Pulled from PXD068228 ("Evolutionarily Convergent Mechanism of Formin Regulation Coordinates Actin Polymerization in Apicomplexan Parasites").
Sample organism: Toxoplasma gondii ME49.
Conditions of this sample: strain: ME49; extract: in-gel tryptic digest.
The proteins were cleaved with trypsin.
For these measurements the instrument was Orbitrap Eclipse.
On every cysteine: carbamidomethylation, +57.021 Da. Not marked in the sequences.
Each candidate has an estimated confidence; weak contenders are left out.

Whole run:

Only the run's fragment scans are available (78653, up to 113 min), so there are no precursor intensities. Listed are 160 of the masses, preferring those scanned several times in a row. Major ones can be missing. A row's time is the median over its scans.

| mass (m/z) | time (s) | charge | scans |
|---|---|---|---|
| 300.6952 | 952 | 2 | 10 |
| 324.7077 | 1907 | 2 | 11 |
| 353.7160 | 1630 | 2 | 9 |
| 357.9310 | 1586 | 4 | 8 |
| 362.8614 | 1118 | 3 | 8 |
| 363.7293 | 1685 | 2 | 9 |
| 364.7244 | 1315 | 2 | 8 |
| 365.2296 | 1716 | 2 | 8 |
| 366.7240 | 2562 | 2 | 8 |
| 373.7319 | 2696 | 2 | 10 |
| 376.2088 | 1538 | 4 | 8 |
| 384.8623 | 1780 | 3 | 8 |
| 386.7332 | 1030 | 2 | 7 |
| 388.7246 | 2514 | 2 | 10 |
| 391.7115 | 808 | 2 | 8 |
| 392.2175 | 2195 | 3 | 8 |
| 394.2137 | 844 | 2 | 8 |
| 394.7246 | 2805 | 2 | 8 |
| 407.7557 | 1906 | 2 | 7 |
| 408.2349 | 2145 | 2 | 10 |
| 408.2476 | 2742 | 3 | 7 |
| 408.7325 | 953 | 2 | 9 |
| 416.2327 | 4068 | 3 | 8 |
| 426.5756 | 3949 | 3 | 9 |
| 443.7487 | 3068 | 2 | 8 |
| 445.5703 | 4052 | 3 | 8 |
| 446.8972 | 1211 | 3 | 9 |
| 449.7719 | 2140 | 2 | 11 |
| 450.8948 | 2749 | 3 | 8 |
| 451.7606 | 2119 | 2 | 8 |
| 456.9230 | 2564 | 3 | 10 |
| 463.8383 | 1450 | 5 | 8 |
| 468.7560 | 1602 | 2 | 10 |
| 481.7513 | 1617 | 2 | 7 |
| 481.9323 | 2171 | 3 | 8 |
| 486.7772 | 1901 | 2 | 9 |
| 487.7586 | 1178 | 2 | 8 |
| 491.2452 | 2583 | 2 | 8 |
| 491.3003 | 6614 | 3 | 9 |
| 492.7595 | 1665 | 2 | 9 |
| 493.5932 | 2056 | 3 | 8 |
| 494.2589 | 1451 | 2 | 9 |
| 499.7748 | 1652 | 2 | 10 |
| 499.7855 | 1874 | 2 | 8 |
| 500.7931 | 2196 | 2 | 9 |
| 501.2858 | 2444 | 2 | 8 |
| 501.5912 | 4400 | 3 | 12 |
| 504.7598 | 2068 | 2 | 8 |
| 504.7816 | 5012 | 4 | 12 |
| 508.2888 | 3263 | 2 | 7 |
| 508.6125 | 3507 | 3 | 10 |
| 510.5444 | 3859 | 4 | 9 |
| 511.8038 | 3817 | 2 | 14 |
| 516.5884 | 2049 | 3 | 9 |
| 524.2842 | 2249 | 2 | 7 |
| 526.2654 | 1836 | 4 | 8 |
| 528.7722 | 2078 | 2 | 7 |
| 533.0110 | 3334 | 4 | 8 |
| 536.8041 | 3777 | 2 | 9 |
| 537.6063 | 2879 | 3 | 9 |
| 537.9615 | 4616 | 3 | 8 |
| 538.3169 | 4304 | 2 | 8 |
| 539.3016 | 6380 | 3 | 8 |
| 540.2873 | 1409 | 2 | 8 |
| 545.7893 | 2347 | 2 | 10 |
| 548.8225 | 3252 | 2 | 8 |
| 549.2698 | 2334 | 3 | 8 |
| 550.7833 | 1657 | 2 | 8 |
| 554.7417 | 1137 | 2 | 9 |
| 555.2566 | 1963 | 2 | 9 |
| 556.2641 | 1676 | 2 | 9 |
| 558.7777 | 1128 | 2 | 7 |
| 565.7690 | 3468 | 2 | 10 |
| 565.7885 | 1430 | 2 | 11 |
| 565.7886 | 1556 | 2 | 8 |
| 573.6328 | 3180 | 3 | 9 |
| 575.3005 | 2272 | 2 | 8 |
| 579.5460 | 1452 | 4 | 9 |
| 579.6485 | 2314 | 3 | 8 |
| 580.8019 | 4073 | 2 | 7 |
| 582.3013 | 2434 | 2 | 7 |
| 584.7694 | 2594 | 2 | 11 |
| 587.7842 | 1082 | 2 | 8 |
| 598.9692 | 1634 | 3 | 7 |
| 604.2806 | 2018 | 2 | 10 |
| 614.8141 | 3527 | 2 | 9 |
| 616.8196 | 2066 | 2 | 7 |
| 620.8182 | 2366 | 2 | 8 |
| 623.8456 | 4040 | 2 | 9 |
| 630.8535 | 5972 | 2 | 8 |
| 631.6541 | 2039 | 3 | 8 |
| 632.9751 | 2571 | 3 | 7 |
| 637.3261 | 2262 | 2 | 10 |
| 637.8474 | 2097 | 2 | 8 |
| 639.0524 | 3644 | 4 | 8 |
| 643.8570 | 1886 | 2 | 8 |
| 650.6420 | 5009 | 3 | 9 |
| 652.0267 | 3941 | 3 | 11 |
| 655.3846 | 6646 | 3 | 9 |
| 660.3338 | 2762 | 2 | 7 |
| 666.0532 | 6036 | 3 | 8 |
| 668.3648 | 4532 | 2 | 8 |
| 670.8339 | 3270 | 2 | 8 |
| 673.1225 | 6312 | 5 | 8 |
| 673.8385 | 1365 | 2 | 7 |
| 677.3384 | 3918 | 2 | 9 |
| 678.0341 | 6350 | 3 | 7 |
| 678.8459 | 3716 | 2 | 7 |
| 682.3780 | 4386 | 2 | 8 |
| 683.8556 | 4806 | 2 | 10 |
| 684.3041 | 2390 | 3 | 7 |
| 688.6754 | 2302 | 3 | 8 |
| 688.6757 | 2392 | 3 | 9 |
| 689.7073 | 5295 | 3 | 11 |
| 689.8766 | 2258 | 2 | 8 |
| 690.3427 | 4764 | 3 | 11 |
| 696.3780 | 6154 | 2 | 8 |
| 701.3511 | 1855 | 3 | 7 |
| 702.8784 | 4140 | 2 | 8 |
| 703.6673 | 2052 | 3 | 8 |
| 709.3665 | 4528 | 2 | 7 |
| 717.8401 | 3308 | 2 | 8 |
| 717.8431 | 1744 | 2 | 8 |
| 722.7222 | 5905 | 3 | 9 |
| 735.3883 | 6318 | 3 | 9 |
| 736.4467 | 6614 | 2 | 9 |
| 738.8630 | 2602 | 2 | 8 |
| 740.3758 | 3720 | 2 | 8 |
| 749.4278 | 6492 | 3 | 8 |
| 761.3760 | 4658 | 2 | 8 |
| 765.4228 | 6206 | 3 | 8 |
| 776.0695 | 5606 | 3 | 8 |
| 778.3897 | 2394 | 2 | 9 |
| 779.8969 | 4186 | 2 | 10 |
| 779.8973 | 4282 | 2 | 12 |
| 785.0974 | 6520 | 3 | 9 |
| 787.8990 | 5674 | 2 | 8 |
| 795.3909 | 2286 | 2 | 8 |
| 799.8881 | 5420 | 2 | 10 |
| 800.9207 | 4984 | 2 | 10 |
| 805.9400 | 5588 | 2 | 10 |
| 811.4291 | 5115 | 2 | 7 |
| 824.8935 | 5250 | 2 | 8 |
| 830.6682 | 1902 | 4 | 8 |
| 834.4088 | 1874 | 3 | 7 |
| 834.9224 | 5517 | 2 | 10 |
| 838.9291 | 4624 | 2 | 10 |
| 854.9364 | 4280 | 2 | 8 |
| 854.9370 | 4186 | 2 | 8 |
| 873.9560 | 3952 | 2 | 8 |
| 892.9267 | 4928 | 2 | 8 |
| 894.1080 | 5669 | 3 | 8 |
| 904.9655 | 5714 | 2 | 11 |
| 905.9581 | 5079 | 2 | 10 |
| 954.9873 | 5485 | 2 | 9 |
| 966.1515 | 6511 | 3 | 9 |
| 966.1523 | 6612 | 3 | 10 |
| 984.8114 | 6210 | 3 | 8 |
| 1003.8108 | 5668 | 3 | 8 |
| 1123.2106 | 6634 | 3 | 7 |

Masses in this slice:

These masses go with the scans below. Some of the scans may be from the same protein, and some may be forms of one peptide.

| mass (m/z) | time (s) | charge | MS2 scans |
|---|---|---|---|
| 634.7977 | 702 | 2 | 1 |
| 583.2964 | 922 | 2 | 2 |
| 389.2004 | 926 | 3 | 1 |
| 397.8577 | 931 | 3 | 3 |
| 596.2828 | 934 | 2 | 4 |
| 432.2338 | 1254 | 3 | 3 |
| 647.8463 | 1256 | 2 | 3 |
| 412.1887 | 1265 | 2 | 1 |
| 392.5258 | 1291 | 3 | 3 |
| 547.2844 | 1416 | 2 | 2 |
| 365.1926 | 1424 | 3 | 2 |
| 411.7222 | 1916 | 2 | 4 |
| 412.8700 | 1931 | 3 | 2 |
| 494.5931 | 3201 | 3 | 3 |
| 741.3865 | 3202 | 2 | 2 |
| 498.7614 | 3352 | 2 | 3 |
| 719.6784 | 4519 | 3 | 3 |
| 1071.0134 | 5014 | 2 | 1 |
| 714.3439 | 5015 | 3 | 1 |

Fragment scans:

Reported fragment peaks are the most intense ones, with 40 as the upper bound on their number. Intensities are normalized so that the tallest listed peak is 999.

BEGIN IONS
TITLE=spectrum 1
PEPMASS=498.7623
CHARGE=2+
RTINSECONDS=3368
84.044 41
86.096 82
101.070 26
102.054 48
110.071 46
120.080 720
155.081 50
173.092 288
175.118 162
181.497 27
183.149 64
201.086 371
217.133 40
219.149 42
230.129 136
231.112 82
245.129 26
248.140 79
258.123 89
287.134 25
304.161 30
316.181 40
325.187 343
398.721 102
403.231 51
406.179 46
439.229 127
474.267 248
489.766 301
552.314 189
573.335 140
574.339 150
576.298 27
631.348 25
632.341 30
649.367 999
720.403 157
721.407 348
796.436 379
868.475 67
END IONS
Marked peaks: 84.044 (immonium E-H2O) | 86.096 (immonium L/I) | 102.054 (immonium E) | 120.080 (immonium F) | 173.092 (a2) | 175.118 (y1) | 201.086 (b2) | 217.133 (internal FP-CO) | 245.129 (internal FP) | 316.181 (y5-H2O(2+)) | 325.187 (y5(2+)) | 398.721 (y6(2+)) | 439.229 (y3) | 552.314 (y4) | 632.341 (y5-NH3) | 649.367 (y5) | 796.436 (y6)
Candidate peptides:
  AEFPLTYR (confidence 99%)
Source protein: Succinate dehydrogenase [ubiquinone] flavoprotein subunit, mitochondrial (TGME49_215590, A0A125YI83)
Likely co-fragmented peptide: QFFVAVER/2 at m/z 498.27, with 304.161 (y2) | 403.231 (y3) | 474.267 (y4) | 573.335 (y5) | 720.403 (y6)

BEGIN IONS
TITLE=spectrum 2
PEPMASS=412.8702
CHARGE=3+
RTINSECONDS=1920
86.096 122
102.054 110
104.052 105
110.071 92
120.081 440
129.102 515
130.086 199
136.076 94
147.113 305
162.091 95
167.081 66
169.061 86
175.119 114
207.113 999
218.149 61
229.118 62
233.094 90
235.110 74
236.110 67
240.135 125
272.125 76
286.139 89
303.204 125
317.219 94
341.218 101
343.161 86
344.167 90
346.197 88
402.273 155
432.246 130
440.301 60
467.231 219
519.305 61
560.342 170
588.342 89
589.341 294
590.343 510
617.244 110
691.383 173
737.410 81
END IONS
Marked peaks: 102.054 (a1) | 104.052 (immonium M) | 129.102 (y1-H2O) | 130.086 (y1-NH3) | 147.113 (y1) | 169.061 (b2-H2O) | 218.149 (y2) | 286.139 (b3) | 317.219 (y3) | 346.197 (y6(2+)) | 432.246 (y4) | 467.231 (y8-H2O(2+)) | 560.342 (y5) | 691.383 (y6)
Candidate peptides:
  EGVEMMKDVAK (confidence 99%)
Source protein: Succinate dehydrogenase [ubiquinone] flavoprotein subunit, mitochondrial (TGME49_215590, A0A125YI83)

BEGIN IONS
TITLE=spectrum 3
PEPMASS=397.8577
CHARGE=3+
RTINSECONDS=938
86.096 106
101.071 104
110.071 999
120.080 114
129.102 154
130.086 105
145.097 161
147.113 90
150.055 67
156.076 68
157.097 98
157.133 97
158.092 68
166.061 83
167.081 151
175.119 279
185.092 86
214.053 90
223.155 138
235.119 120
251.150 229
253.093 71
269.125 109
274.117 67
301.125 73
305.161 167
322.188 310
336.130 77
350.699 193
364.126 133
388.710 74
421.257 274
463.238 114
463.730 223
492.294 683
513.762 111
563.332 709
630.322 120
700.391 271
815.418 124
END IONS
Marked peaks: 101.071 (immonium Q) | 110.071 (immonium H) | 120.080 (immonium F) | 158.092 (y1-NH3) | 175.119 (y1) | 185.092 (b2-CH4SO) | 253.093 (internal DH) | 305.161 (y2-NH3) | 322.188 (y2) | 350.699 (y6(2+)) | 421.257 (y3) | 463.238 (y8-H2O(2+)) | 463.730 (y8-NH3(2+)) | 492.294 (y4) | 563.332 (y5) | 700.391 (y6) | 815.418 (y7)
Candidate peptides:
  TM[Oxidation]QDHAAVFR (confidence 99%)
Source protein: Succinate dehydrogenase [ubiquinone] flavoprotein subunit, mitochondrial (TGME49_215590, A0A125YI83)

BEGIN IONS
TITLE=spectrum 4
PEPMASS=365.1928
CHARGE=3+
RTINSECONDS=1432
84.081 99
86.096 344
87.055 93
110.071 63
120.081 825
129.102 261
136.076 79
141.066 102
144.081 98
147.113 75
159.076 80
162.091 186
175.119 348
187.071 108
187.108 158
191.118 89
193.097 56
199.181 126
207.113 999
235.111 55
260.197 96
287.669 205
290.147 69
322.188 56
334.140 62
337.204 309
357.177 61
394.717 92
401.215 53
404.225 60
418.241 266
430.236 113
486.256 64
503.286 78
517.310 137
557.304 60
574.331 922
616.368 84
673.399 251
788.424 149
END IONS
Marked peaks: 84.081 (immonium K-NH3) | 120.081 (immonium F) | 159.076 (internal AD-CO) | 175.119 (y1) | 187.071 (internal AD) | 207.113 (a2) | 235.111 (b2) | 287.669 (y5(2+)) | 290.147 (y2) | 334.140 (internal FAD) | 337.204 (y6(2+)) | 394.717 (y7(2+)) | 401.215 (y3-NH3) | 418.241 (y3) | 430.236 (y8(2+)) | 517.310 (y4) | 557.304 (y5-NH3) | 574.331 (y5) | 673.399 (y6) | 788.424 (y7)
Candidate peptides:
  SFADVGVKDR (confidence 99%)
Source protein: Succinate dehydrogenase [ubiquinone] flavoprotein subunit, mitochondrial (TGME49_215590, A0A125YI83)

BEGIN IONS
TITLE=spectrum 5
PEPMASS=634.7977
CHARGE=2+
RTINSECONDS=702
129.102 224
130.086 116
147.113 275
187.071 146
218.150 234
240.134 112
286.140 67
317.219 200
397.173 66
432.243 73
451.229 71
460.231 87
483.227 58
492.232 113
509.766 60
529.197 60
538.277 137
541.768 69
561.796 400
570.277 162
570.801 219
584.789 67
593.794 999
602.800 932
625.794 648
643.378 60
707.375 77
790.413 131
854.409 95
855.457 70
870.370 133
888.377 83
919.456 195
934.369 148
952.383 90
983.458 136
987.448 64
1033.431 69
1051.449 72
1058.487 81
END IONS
Relative to scan 2, the neutral mass is about 31.99 Da heavier. Shared peaks include scan 2's b3, y1, y2, y3 and y4.
Marked peaks: 129.102 (y1-H2O) | 130.086 (y1-NH3) | 147.113 (y1) | 187.071 (b2) | 218.150 (y2) | 286.140 (b3) | 317.219 (y3) | 397.173 (b4-H2O) | 432.243 (y4) | 460.231 (y8-CH4SO(2+)) | 483.227 (y8-H2O(2+)) | 492.232 (y8(2+)) | 509.766 (y9-CH4SO(2+)) | 538.277 (y10-CH4SO(2+)) | 541.768 (y9(2+)) | 570.277 (y10(2+)) | 602.800 (precursor-CH4SO(2+)) | 625.794 (precursor-H2O(2+)) | 643.378 (y6-CH4SO) | 707.375 (y6) | 790.413 (y7-CH4SO) | 854.409 (y7) | 888.377 (b8-CH4SO) | 919.456 (y8-CH4SO) | 934.369 (b8-H2O) | 952.383 (b8) | 983.458 (y8) | 987.448 (b9-CH4SO) | 1033.431 (b9-H2O) | 1051.449 (b9) | 1058.487 (b10-CH4SO)
Candidate peptides:
  EGVEM[Oxidation]M[Oxidation]KDVAK (confidence 99%)
Source protein: Succinate dehydrogenase [ubiquinone] flavoprotein subunit, mitochondrial (TGME49_215590, A0A125YI83)

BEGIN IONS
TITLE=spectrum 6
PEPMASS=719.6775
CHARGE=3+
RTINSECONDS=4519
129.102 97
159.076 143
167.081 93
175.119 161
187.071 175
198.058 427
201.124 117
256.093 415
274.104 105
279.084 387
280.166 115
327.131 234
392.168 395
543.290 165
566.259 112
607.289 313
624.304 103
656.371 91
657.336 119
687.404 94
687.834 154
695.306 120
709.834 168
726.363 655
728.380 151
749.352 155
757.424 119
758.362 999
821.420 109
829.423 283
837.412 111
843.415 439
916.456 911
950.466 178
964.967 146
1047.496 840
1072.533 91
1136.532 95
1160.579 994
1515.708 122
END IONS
Marked peaks: 159.076 (a2) | 175.119 (y1) | 187.071 (b2) | 256.093 (b3-H2O) | 274.104 (b3) | 327.131 (b4-H2O) | 543.290 (y5-CH4SO) | 566.259 (internal PPNAGE) | 607.289 (y5) | 624.304 (b7-H2O) | 656.371 (y6-CH4SO) | 709.834 (y13(2+)) | 726.363 (y14-CH4SO(2+)) | 749.352 (y14-H2O(2+)) | 757.424 (y7-CH4SO) | 758.362 (y14(2+)) | 821.420 (y7) | 950.466 (b10) | 1072.533 (y10-CH4SO) | 1136.532 (y10) | 1515.708 (y14)
Candidate peptides:
  DASAPSLPPNAGEETLAM[Oxidation]VDR (confidence 90%)
Source protein: Succinate dehydrogenase [ubiquinone] flavoprotein subunit, mitochondrial (TGME49_215590, A0A125YI83)

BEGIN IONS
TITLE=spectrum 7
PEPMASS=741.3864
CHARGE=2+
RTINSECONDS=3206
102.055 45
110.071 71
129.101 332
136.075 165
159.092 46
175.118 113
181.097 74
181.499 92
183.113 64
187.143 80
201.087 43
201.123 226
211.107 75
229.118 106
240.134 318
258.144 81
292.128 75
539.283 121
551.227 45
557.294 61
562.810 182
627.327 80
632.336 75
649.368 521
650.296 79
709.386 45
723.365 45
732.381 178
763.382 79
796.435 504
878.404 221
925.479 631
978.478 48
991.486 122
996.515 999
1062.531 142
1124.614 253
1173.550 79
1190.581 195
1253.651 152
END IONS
Against scan 1, this peptide measures about 485.25 Da heavier. The peaks in common include that scan's y1, y5 and y6.
Marked peaks: 102.055 (a1) | 136.075 (immonium Y) | 175.118 (y1) | 201.087 (internal AE) | 201.123 (a2) | 211.107 (b2-H2O) | 229.118 (b2) | 240.134 (internal EK-H2O) | 258.144 (internal EK) | 539.283 (b5-H2O) | 557.294 (b5) | 562.810 (y9(2+)) | 627.327 (y10(2+)) | 632.336 (y5-NH3) | 649.368 (y5) | 732.381 (precursor-H2O(2+)) | 796.435 (y6) | 925.479 (y7) | 996.515 (y8) | 1124.614 (y9) | 1253.651 (y10)
Candidate peptides:
  EVEKAEFPLTYR (confidence 99%)
Source protein: Succinate dehydrogenase [ubiquinone] flavoprotein subunit, mitochondrial (TGME49_215590, A0A125YI83)

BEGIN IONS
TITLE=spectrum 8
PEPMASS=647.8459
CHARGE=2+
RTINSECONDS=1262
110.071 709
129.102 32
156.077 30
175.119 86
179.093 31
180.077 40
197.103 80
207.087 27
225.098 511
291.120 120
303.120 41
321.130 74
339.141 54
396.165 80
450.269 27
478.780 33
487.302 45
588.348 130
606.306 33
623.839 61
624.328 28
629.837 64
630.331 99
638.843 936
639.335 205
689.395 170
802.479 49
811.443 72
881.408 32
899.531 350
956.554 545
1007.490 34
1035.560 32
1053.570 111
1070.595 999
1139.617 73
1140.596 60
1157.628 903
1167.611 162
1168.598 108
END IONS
Marked peaks: 110.071 (immonium H) | 175.119 (y1) | 197.103 (a2) | 207.087 (b2-H2O) | 225.098 (b2) | 321.130 (b3-H2O) | 339.141 (b3) | 396.165 (b4) | 450.269 (y8(2+)) | 478.780 (y9(2+)) | 487.302 (y4) | 588.348 (y5) | 606.306 (b6) | 638.843 (precursor-H2O(2+)) | 639.335 (precursor-NH3(2+)) | 689.395 (y6) | 802.479 (y7) | 899.531 (y8) | 956.554 (y9) | 1007.490 (b10) | 1053.570 (y10-NH3) | 1070.595 (y10) | 1139.617 (y11-H2O) | 1140.596 (y11-NH3) | 1157.628 (y11)
Candidate peptides:
  HSNGPLTTAQIR (confidence 99%)
Source protein: Succinate dehydrogenase [ubiquinone] flavoprotein subunit, mitochondrial (TGME49_215590, A0A125YI83)

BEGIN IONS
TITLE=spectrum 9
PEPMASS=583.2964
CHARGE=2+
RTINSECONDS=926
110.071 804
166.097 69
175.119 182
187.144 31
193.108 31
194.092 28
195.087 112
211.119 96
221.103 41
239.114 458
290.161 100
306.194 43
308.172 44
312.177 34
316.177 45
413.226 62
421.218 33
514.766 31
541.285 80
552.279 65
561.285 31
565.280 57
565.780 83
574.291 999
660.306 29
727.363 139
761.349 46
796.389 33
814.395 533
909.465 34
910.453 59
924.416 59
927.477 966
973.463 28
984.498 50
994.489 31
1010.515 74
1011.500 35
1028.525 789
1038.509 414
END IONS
Marked peaks: 110.071 (immonium H) | 175.119 (y1) | 211.119 (a2) | 221.103 (b2-H2O) | 239.114 (b2) | 312.177 (y2) | 413.226 (y3) | 421.218 (b4-H2O) | 514.766 (y8(2+)) | 541.285 (y4) | 574.291 (precursor-H2O(2+)) | 727.363 (y5) | 796.389 (y6-H2O) | 814.395 (y6) | 909.465 (y7-H2O) | 910.453 (y7-NH3) | 927.477 (y7) | 973.463 (b8-H2O) | 1010.515 (y8-H2O) | 1011.500 (y8-NH3) | 1028.525 (y8)
Candidate peptides:
  HTLSWQTHR (confidence 99%)
Source protein: Succinate dehydrogenase [ubiquinone] flavoprotein subunit, mitochondrial (TGME49_215590, A0A125YI83)

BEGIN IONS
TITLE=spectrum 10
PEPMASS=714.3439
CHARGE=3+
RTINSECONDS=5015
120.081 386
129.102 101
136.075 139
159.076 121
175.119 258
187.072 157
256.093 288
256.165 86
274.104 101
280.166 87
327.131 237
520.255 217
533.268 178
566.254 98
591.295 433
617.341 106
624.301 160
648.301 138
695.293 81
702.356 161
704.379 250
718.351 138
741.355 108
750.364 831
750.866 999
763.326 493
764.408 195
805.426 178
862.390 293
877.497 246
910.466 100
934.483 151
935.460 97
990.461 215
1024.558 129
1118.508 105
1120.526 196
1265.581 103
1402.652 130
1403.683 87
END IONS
Relative to scan 6, this peptide measures about 16.00 Da lighter. The peaks in common include scan 6's b2, b3 and y1. Moved by the same mass, divided by the ion's charge: scan 6's y5 to 591.295, y7 to 805.426, y10 to 1120.526, y14(2+) to 750.364.
Marked peaks: 159.076 (a2) | 175.119 (y1) | 187.072 (b2) | 256.093 (b3-H2O) | 274.104 (b3) | 327.131 (b4-H2O) | 520.255 (y4) | 566.254 (internal PPNAGE) | 591.295 (y5) | 624.301 (b7-H2O) | 704.379 (y6) | 741.355 (y14-H2O(2+)) | 750.364 (y14(2+)) | 750.866 (y14(2+) iso1) | 805.426 (y7) | 1120.526 (y10) | 1402.652 (y13)
Candidate peptides:
  DASAPSLPPNAGEETLAMVDR (confidence 99%)
Source protein: Succinate dehydrogenase [ubiquinone] flavoprotein subunit, mitochondrial (TGME49_215590, A0A125YI83)
Likely co-fragmented peptide: KQFVNFLFQQVDDSEAAR/3 at m/z 714.69, with 533.268 (y5) | 617.341 (b5) | 648.301 (y6) | 763.326 (y7) | 764.408 (b6) | 862.390 (y8) | 877.497 (b7) | 1024.558 (b8) | 1118.508 (y10) | 1265.581 (y11)

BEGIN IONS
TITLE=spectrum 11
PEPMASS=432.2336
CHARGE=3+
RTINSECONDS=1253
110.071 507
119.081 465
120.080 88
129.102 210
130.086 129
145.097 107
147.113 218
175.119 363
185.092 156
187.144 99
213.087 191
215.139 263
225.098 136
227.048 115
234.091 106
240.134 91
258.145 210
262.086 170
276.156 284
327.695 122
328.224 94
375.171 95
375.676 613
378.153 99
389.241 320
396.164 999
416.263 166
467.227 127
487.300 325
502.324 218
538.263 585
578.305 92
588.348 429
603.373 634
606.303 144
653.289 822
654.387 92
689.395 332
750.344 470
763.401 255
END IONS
The same neutral mass as scan 8, at another charge and at about the same time. The peaks in common include scan 8's b2, b4, b6, y1, y4, y5 and y6.
Marked peaks: 110.071 (immonium H) | 175.119 (y1) | 225.098 (b2) | 378.153 (b4-H2O) | 396.164 (b4) | 416.263 (y3) | 487.300 (y4) | 578.305 (a6) | 588.348 (y5) | 606.303 (b6) | 689.395 (y6)
Candidate peptides:
  HSNGPLTTAQIR (confidence 99%)
Source protein: Succinate dehydrogenase [ubiquinone] flavoprotein subunit, mitochondrial (TGME49_215590, A0A125YI83)
Likely co-fragmented peptide: LPDAYER/2 at m/z 432.22, with 467.227 (y3) | 538.263 (y4) | 653.289 (y5) | 750.344 (y6)

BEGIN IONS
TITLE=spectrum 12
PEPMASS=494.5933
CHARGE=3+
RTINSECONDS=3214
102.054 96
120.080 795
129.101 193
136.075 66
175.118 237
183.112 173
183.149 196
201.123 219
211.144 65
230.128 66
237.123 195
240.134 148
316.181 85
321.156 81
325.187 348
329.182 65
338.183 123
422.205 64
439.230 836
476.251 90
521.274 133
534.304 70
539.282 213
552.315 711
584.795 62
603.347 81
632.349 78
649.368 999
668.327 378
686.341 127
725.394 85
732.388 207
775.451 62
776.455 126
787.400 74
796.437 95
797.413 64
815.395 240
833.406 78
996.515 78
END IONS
Same neutral mass as scan 7, in a different charge state and at about the same time. Shared peaks include scan 7's y1, y5, y6 and y8.
Marked peaks: 102.054 (a1) | 120.080 (immonium F) | 136.075 (immonium Y) | 175.118 (y1) | 183.149 (internal PL-CO) | 201.123 (a2) | 211.144 (internal PL) | 316.181 (y5-H2O(2+)) | 321.156 (y2-NH3) | 325.187 (y5(2+)) | 329.182 (internal EKA) | 338.183 (y2) | 422.205 (y3-NH3) | 439.230 (y3) | 476.251 (internal KAEF) | 534.304 (y4-H2O) | 539.282 (b5-H2O) | 552.315 (y4) | 649.368 (y5) | 668.327 (b6-H2O) | 686.341 (b6) | 796.437 (y6) | 815.395 (b7-H2O) | 833.406 (b7) | 996.515 (y8)
Candidate peptides:
  EVEKAEFPLTYR (confidence 99%)
Source protein: Succinate dehydrogenase [ubiquinone] flavoprotein subunit, mitochondrial (TGME49_215590, A0A125YI83)

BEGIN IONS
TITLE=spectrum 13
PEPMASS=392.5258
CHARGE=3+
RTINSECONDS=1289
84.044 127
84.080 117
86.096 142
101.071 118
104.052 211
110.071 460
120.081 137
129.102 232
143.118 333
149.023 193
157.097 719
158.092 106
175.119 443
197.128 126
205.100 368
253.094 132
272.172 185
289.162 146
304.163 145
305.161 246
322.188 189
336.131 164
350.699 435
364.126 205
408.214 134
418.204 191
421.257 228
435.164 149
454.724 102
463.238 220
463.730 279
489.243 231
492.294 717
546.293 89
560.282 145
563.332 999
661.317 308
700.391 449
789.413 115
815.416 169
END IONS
Against scan 3, this peptide measures about 16.00 Da lighter. The peaks in common include scan 3's y1, y2, y3, y4, y5, y6, y6(2+) and y7.
Marked peaks: 84.044 (immonium Q-NH3) | 101.071 (immonium Q) | 104.052 (immonium M) | 110.071 (immonium H) | 120.081 (immonium F) | 158.092 (y1-NH3) | 175.119 (y1) | 205.100 (a2) | 253.094 (internal DH) | 305.161 (y2-NH3) | 322.188 (y2) | 350.699 (y6(2+)) | 408.214 (y7(2+)) | 421.257 (y3) | 463.238 (y8-H2O(2+)) | 463.730 (y8-NH3(2+)) | 492.294 (y4) | 563.332 (y5) | 700.391 (y6) | 815.416 (y7)
Candidate peptides:
  TMQDHAAVFR (confidence 99%)
Source protein: Succinate dehydrogenase [ubiquinone] flavoprotein subunit, mitochondrial (TGME49_215590, A0A125YI83)

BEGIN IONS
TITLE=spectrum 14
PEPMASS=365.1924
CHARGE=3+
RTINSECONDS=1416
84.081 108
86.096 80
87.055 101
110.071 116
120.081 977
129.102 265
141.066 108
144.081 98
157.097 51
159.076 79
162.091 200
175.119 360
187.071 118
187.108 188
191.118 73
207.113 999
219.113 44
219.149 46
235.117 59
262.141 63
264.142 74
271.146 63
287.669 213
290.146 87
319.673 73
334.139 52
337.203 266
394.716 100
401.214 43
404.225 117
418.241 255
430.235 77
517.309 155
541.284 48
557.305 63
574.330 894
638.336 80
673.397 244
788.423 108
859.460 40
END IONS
Same precursor as scan 4 and at about the same time. Recurring here: scan 4's y4, y5, y5(2+), y6, y6(2+), y7, y7(2+) and y8(2+).
Marked peaks: 84.081 (immonium K-NH3) | 120.081 (immonium F) | 129.102 (internal VG-CO) | 157.097 (internal VG) | 159.076 (internal AD-CO) | 175.119 (y1) | 187.071 (internal AD) | 191.118 (internal FA-CO) | 207.113 (a2) | 219.113 (internal FA) | 287.669 (y5(2+)) | 290.146 (y2) | 334.139 (internal FAD) | 337.203 (y6(2+)) | 394.716 (y7(2+)) | 401.214 (y3-NH3) | 418.241 (y3) | 430.235 (y8(2+)) | 517.309 (y4) | 557.305 (y5-NH3) | 574.330 (y5) | 673.397 (y6) | 788.423 (y7) | 859.460 (y8)
Candidate peptides:
  SFADVGVKDR (confidence 99%)
Source protein: Succinate dehydrogenase [ubiquinone] flavoprotein subunit, mitochondrial (TGME49_215590, A0A125YI83)

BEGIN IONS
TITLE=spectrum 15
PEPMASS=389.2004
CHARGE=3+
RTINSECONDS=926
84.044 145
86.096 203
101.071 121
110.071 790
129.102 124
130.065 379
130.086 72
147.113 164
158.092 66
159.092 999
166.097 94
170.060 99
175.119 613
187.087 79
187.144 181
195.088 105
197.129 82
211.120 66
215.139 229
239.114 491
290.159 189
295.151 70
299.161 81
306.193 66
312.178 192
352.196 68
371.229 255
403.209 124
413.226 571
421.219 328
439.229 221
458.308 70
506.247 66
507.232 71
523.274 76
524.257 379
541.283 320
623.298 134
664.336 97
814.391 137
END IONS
The same neutral mass as scan 9, at another charge and at about the same time. Shared peaks include that scan's b2, y1, y2, y3, y4 and y6.
Marked peaks: 84.044 (immonium Q-NH3) | 86.096 (immonium L/I) | 101.071 (immonium Q) | 110.071 (immonium H) | 158.092 (y1-NH3) | 159.092 (immonium W) | 175.119 (y1) | 187.144 (internal TL-CO) | 197.129 (internal TL-H2O) | 211.120 (a2) | 215.139 (internal TL) | 239.114 (b2) | 295.151 (y2-NH3) | 312.178 (y2) | 352.196 (b3) | 413.226 (y3) | 421.219 (b4-H2O) | 439.229 (b4) | 523.274 (y4-H2O) | 524.257 (y4-NH3) | 541.283 (y4) | 814.391 (y6)
Candidate peptides:
  HTLSWQTHR (confidence 99%)
Source protein: Succinate dehydrogenase [ubiquinone] flavoprotein subunit, mitochondrial (TGME49_215590, A0A125YI83)

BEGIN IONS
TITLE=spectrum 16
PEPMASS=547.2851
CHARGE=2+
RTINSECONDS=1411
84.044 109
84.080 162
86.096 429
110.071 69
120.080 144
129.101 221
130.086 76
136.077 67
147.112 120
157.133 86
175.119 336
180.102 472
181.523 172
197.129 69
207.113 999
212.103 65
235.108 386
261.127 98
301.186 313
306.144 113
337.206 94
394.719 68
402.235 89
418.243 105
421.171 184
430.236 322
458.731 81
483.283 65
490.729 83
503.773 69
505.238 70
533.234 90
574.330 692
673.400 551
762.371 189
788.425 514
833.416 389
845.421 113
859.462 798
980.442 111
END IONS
The same neutral mass as scan 14, at another charge and at about the same time. Recurring here: scan 14's y3, y5, y6, y6(2+), y7, y7(2+), y8 and y8(2+).
Marked peaks: 84.080 (immonium K-NH3) | 120.080 (immonium F) | 175.119 (y1) | 207.113 (a2) | 235.108 (b2) | 306.144 (b3) | 337.206 (y6(2+)) | 394.719 (y7(2+)) | 418.243 (y3) | 421.171 (b4) | 430.236 (y8(2+)) | 503.773 (y9(2+)) | 574.330 (y5) | 673.400 (y6) | 788.425 (y7) | 859.462 (y8)
Candidate peptides:
  SFADVGVKDR (confidence 99%)
Source protein: Succinate dehydrogenase [ubiquinone] flavoprotein subunit, mitochondrial (TGME49_215590, A0A125YI83)

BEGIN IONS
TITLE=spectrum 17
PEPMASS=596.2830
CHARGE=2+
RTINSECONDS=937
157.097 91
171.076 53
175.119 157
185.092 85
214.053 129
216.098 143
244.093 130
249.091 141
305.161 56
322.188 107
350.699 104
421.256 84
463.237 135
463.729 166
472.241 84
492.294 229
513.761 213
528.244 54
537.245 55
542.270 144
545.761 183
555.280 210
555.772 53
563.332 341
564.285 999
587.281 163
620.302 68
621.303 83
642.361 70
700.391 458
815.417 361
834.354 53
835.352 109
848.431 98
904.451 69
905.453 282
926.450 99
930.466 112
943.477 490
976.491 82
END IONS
The same neutral mass as scan 3, in a different charge state and at about the same time. Shared peaks include that scan's y1, y2, y3, y4, y5, y6, y6(2+) and y7.
Marked peaks: 175.119 (y1) | 185.092 (b2-CH4SO) | 216.098 (internal QD-CO) | 244.093 (internal QD) | 249.091 (b2) | 305.161 (y2-NH3) | 322.188 (y2) | 350.699 (y6(2+)) | 421.256 (y3) | 463.237 (y8-H2O(2+)) | 463.729 (y8-NH3(2+)) | 472.241 (y8(2+)) | 492.294 (y4) | 513.761 (y9-CH4SO(2+)) | 537.245 (y9-NH3(2+)) | 545.761 (y9(2+)) | 563.332 (y5) | 564.285 (precursor-CH4SO(2+)) | 587.281 (precursor-H2O(2+)) | 700.391 (y6) | 815.417 (y7) | 926.450 (y8-NH3) | 943.477 (y8)
Candidate peptides:
  TM[Oxidation]QDHAAVFR (confidence 99%)
Source protein: Succinate dehydrogenase [ubiquinone] flavoprotein subunit, mitochondrial (TGME49_215590, A0A125YI83)

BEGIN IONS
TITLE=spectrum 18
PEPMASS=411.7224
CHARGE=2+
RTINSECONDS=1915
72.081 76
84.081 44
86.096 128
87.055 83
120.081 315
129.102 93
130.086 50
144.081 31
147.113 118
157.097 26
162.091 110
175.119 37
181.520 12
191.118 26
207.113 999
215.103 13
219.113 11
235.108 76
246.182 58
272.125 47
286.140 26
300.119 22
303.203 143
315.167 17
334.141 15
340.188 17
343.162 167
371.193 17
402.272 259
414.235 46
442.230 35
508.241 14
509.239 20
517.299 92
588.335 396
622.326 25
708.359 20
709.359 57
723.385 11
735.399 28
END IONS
Against scan 14, the neutral mass is about 271.13 Da lighter. Shifted by that mass: scan 14's y3 to 147.113 (y1 here), y4 to 246.182 (y2 here), y5 to 303.203 (y3 here), y6 to 402.272 (y4 here), y7 to 517.299 (y5 here).
Marked peaks: 72.081 (immonium V) | 84.081 (immonium K-NH3) | 120.081 (immonium F) | 129.102 (y1-H2O) | 130.086 (y1-NH3) | 147.113 (y1) | 157.097 (internal VG) | 191.118 (internal FA-CO) | 207.113 (a2) | 215.103 (internal DV) | 219.113 (internal FA) | 235.108 (b2) | 246.182 (y2) | 272.125 (internal DVG) | 286.140 (internal ADV) | 303.203 (y3) | 334.141 (internal FAD) | 343.162 (internal ADVG) | 371.193 (internal DVGV) | 402.272 (y4) | 517.299 (y5) | 588.335 (y6) | 735.399 (y7)
Candidate peptides:
  SFADVGVK (confidence 99%)
Source protein: Succinate dehydrogenase [ubiquinone] flavoprotein subunit, mitochondrial (TGME49_215590, A0A125YI83)

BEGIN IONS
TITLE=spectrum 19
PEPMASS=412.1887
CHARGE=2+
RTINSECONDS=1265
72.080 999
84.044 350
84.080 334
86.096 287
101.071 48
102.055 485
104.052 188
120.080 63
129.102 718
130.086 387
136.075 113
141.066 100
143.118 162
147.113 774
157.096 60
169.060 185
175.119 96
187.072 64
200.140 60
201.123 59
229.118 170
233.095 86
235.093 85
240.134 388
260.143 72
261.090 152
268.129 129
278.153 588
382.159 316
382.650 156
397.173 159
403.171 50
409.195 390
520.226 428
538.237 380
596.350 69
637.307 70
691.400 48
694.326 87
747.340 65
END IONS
Relative to scan 5, the neutral mass is about 445.22 Da lighter. Recurring here: scan 5's b2 and y1. Moved by the same mass: that scan's y7 to 409.195 (y3 here), y8 to 538.237 (y4 here).
Marked peaks: 72.080 (immonium V) | 84.044 (immonium E-H2O) | 84.080 (immonium K-NH3) | 102.055 (a1) | 104.052 (immonium M) | 129.102 (y1-H2O) | 130.086 (y1-NH3) | 147.113 (y1) | 157.096 (internal GV) | 169.060 (b2-H2O) | 187.072 (b2) | 201.123 (internal VE-CO) | 229.118 (internal VE) | 233.095 (internal EM-CO) | 260.143 (y2-H2O) | 261.090 (internal EM) | 268.129 (b3-H2O) | 278.153 (y2) | 397.173 (b4-H2O) | 409.195 (y3) | 520.226 (y4-H2O) | 538.237 (y4) | 637.307 (y5) | 694.326 (y6)
Candidate peptides:
  EGVEMMK (confidence 99%)
Source protein: Succinate dehydrogenase [ubiquinone] flavoprotein subunit, mitochondrial (TGME49_215590, A0A125YI83)

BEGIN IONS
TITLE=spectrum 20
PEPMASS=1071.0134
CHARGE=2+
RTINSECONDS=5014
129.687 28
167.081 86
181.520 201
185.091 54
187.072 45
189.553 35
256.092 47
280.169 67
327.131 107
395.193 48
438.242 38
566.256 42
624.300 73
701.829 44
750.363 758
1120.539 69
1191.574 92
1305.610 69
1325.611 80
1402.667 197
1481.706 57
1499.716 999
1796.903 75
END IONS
Same neutral mass as scan 10, at another charge and at about the same time. Recurring here: scan 10's b2, y10, y13 and y14(2+).
Marked peaks: 167.081 (internal PS-H2O) | 185.091 (internal PS) | 187.072 (b2) | 256.092 (b3-H2O) | 327.131 (b4-H2O) | 566.256 (internal PPNAGE) | 624.300 (b7-H2O) | 701.829 (y13(2+)) | 750.363 (y14(2+)) | 1120.539 (y10) | 1191.574 (y11) | 1305.610 (y12) | 1402.667 (y13) | 1481.706 (y14-H2O) | 1499.716 (y14) | 1796.903 (y17)
Candidate peptides:
  DASAPSLPPNAGEETLAMVDR (confidence 90%)
Source protein: Succinate dehydrogenase [ubiquinone] flavoprotein subunit, mitochondrial (TGME49_215590, A0A125YI83)

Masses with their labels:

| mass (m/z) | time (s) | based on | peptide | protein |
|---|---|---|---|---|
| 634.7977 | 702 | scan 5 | EGVEM[Oxidation]M[Oxidation]KDVAK | Succinate dehydrogenase [ubiquinone] flavoprotein subunit, mitochondrial (A0A125YI83) |
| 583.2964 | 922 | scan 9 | HTLSWQTHR | Succinate dehydrogenase [ubiquinone] flavoprotein subunit, mitochondrial (A0A125YI83) |
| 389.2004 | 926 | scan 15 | HTLSWQTHR | Succinate dehydrogenase [ubiquinone] flavoprotein subunit, mitochondrial (A0A125YI83) |
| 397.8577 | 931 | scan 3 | TM[Oxidation]QDHAAVFR | Succinate dehydrogenase [ubiquinone] flavoprotein subunit, mitochondrial (A0A125YI83) |
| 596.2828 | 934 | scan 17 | TM[Oxidation]QDHAAVFR | Succinate dehydrogenase [ubiquinone] flavoprotein subunit, mitochondrial (A0A125YI83) |
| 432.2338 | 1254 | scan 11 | HSNGPLTTAQIR | Succinate dehydrogenase [ubiquinone] flavoprotein subunit, mitochondrial (A0A125YI83) |
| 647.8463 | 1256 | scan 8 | HSNGPLTTAQIR | Succinate dehydrogenase [ubiquinone] flavoprotein subunit, mitochondrial (A0A125YI83) |
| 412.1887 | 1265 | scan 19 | EGVEMMK | Succinate dehydrogenase [ubiquinone] flavoprotein subunit, mitochondrial (A0A125YI83) |
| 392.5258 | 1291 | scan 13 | TMQDHAAVFR | Succinate dehydrogenase [ubiquinone] flavoprotein subunit, mitochondrial (A0A125YI83) |
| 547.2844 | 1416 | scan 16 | SFADVGVKDR | Succinate dehydrogenase [ubiquinone] flavoprotein subunit, mitochondrial (A0A125YI83) |
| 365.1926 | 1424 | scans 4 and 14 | SFADVGVKDR | Succinate dehydrogenase [ubiquinone] flavoprotein subunit, mitochondrial (A0A125YI83) |
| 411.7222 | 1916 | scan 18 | SFADVGVK | Succinate dehydrogenase [ubiquinone] flavoprotein subunit, mitochondrial (A0A125YI83) |
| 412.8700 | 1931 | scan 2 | EGVEMMKDVAK | Succinate dehydrogenase [ubiquinone] flavoprotein subunit, mitochondrial (A0A125YI83) |
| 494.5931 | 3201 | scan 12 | EVEKAEFPLTYR | Succinate dehydrogenase [ubiquinone] flavoprotein subunit, mitochondrial (A0A125YI83) |
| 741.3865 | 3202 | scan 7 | EVEKAEFPLTYR | Succinate dehydrogenase [ubiquinone] flavoprotein subunit, mitochondrial (A0A125YI83) |
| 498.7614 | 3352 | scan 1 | AEFPLTYR | Succinate dehydrogenase [ubiquinone] flavoprotein subunit, mitochondrial (A0A125YI83) |
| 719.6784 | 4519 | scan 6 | DASAPSLPPNAGEETLAM[Oxidation]VDR | Succinate dehydrogenase [ubiquinone] flavoprotein subunit, mitochondrial (A0A125YI83) |
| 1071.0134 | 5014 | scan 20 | DASAPSLPPNAGEETLAMVDR | Succinate dehydrogenase [ubiquinone] flavoprotein subunit, mitochondrial (A0A125YI83) |
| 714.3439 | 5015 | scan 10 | DASAPSLPPNAGEETLAMVDR | Succinate dehydrogenase [ubiquinone] flavoprotein subunit, mitochondrial (A0A125YI83) |

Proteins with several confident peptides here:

- Scans 1, 2, 3, 4, 5, 6, 7, 8, 9, 10, 11, 12, 13, 14, 15, 16, 17, 18, 19 and 20: 10 peptides of Succinate dehydrogenase [ubiquinone] flavoprotein subunit, mitochondrial (TGME49_215590, A0A125YI83). These scans cover residues 498-518, 521-532, 538-547, 554-574 and 628-648 of its 669 residues.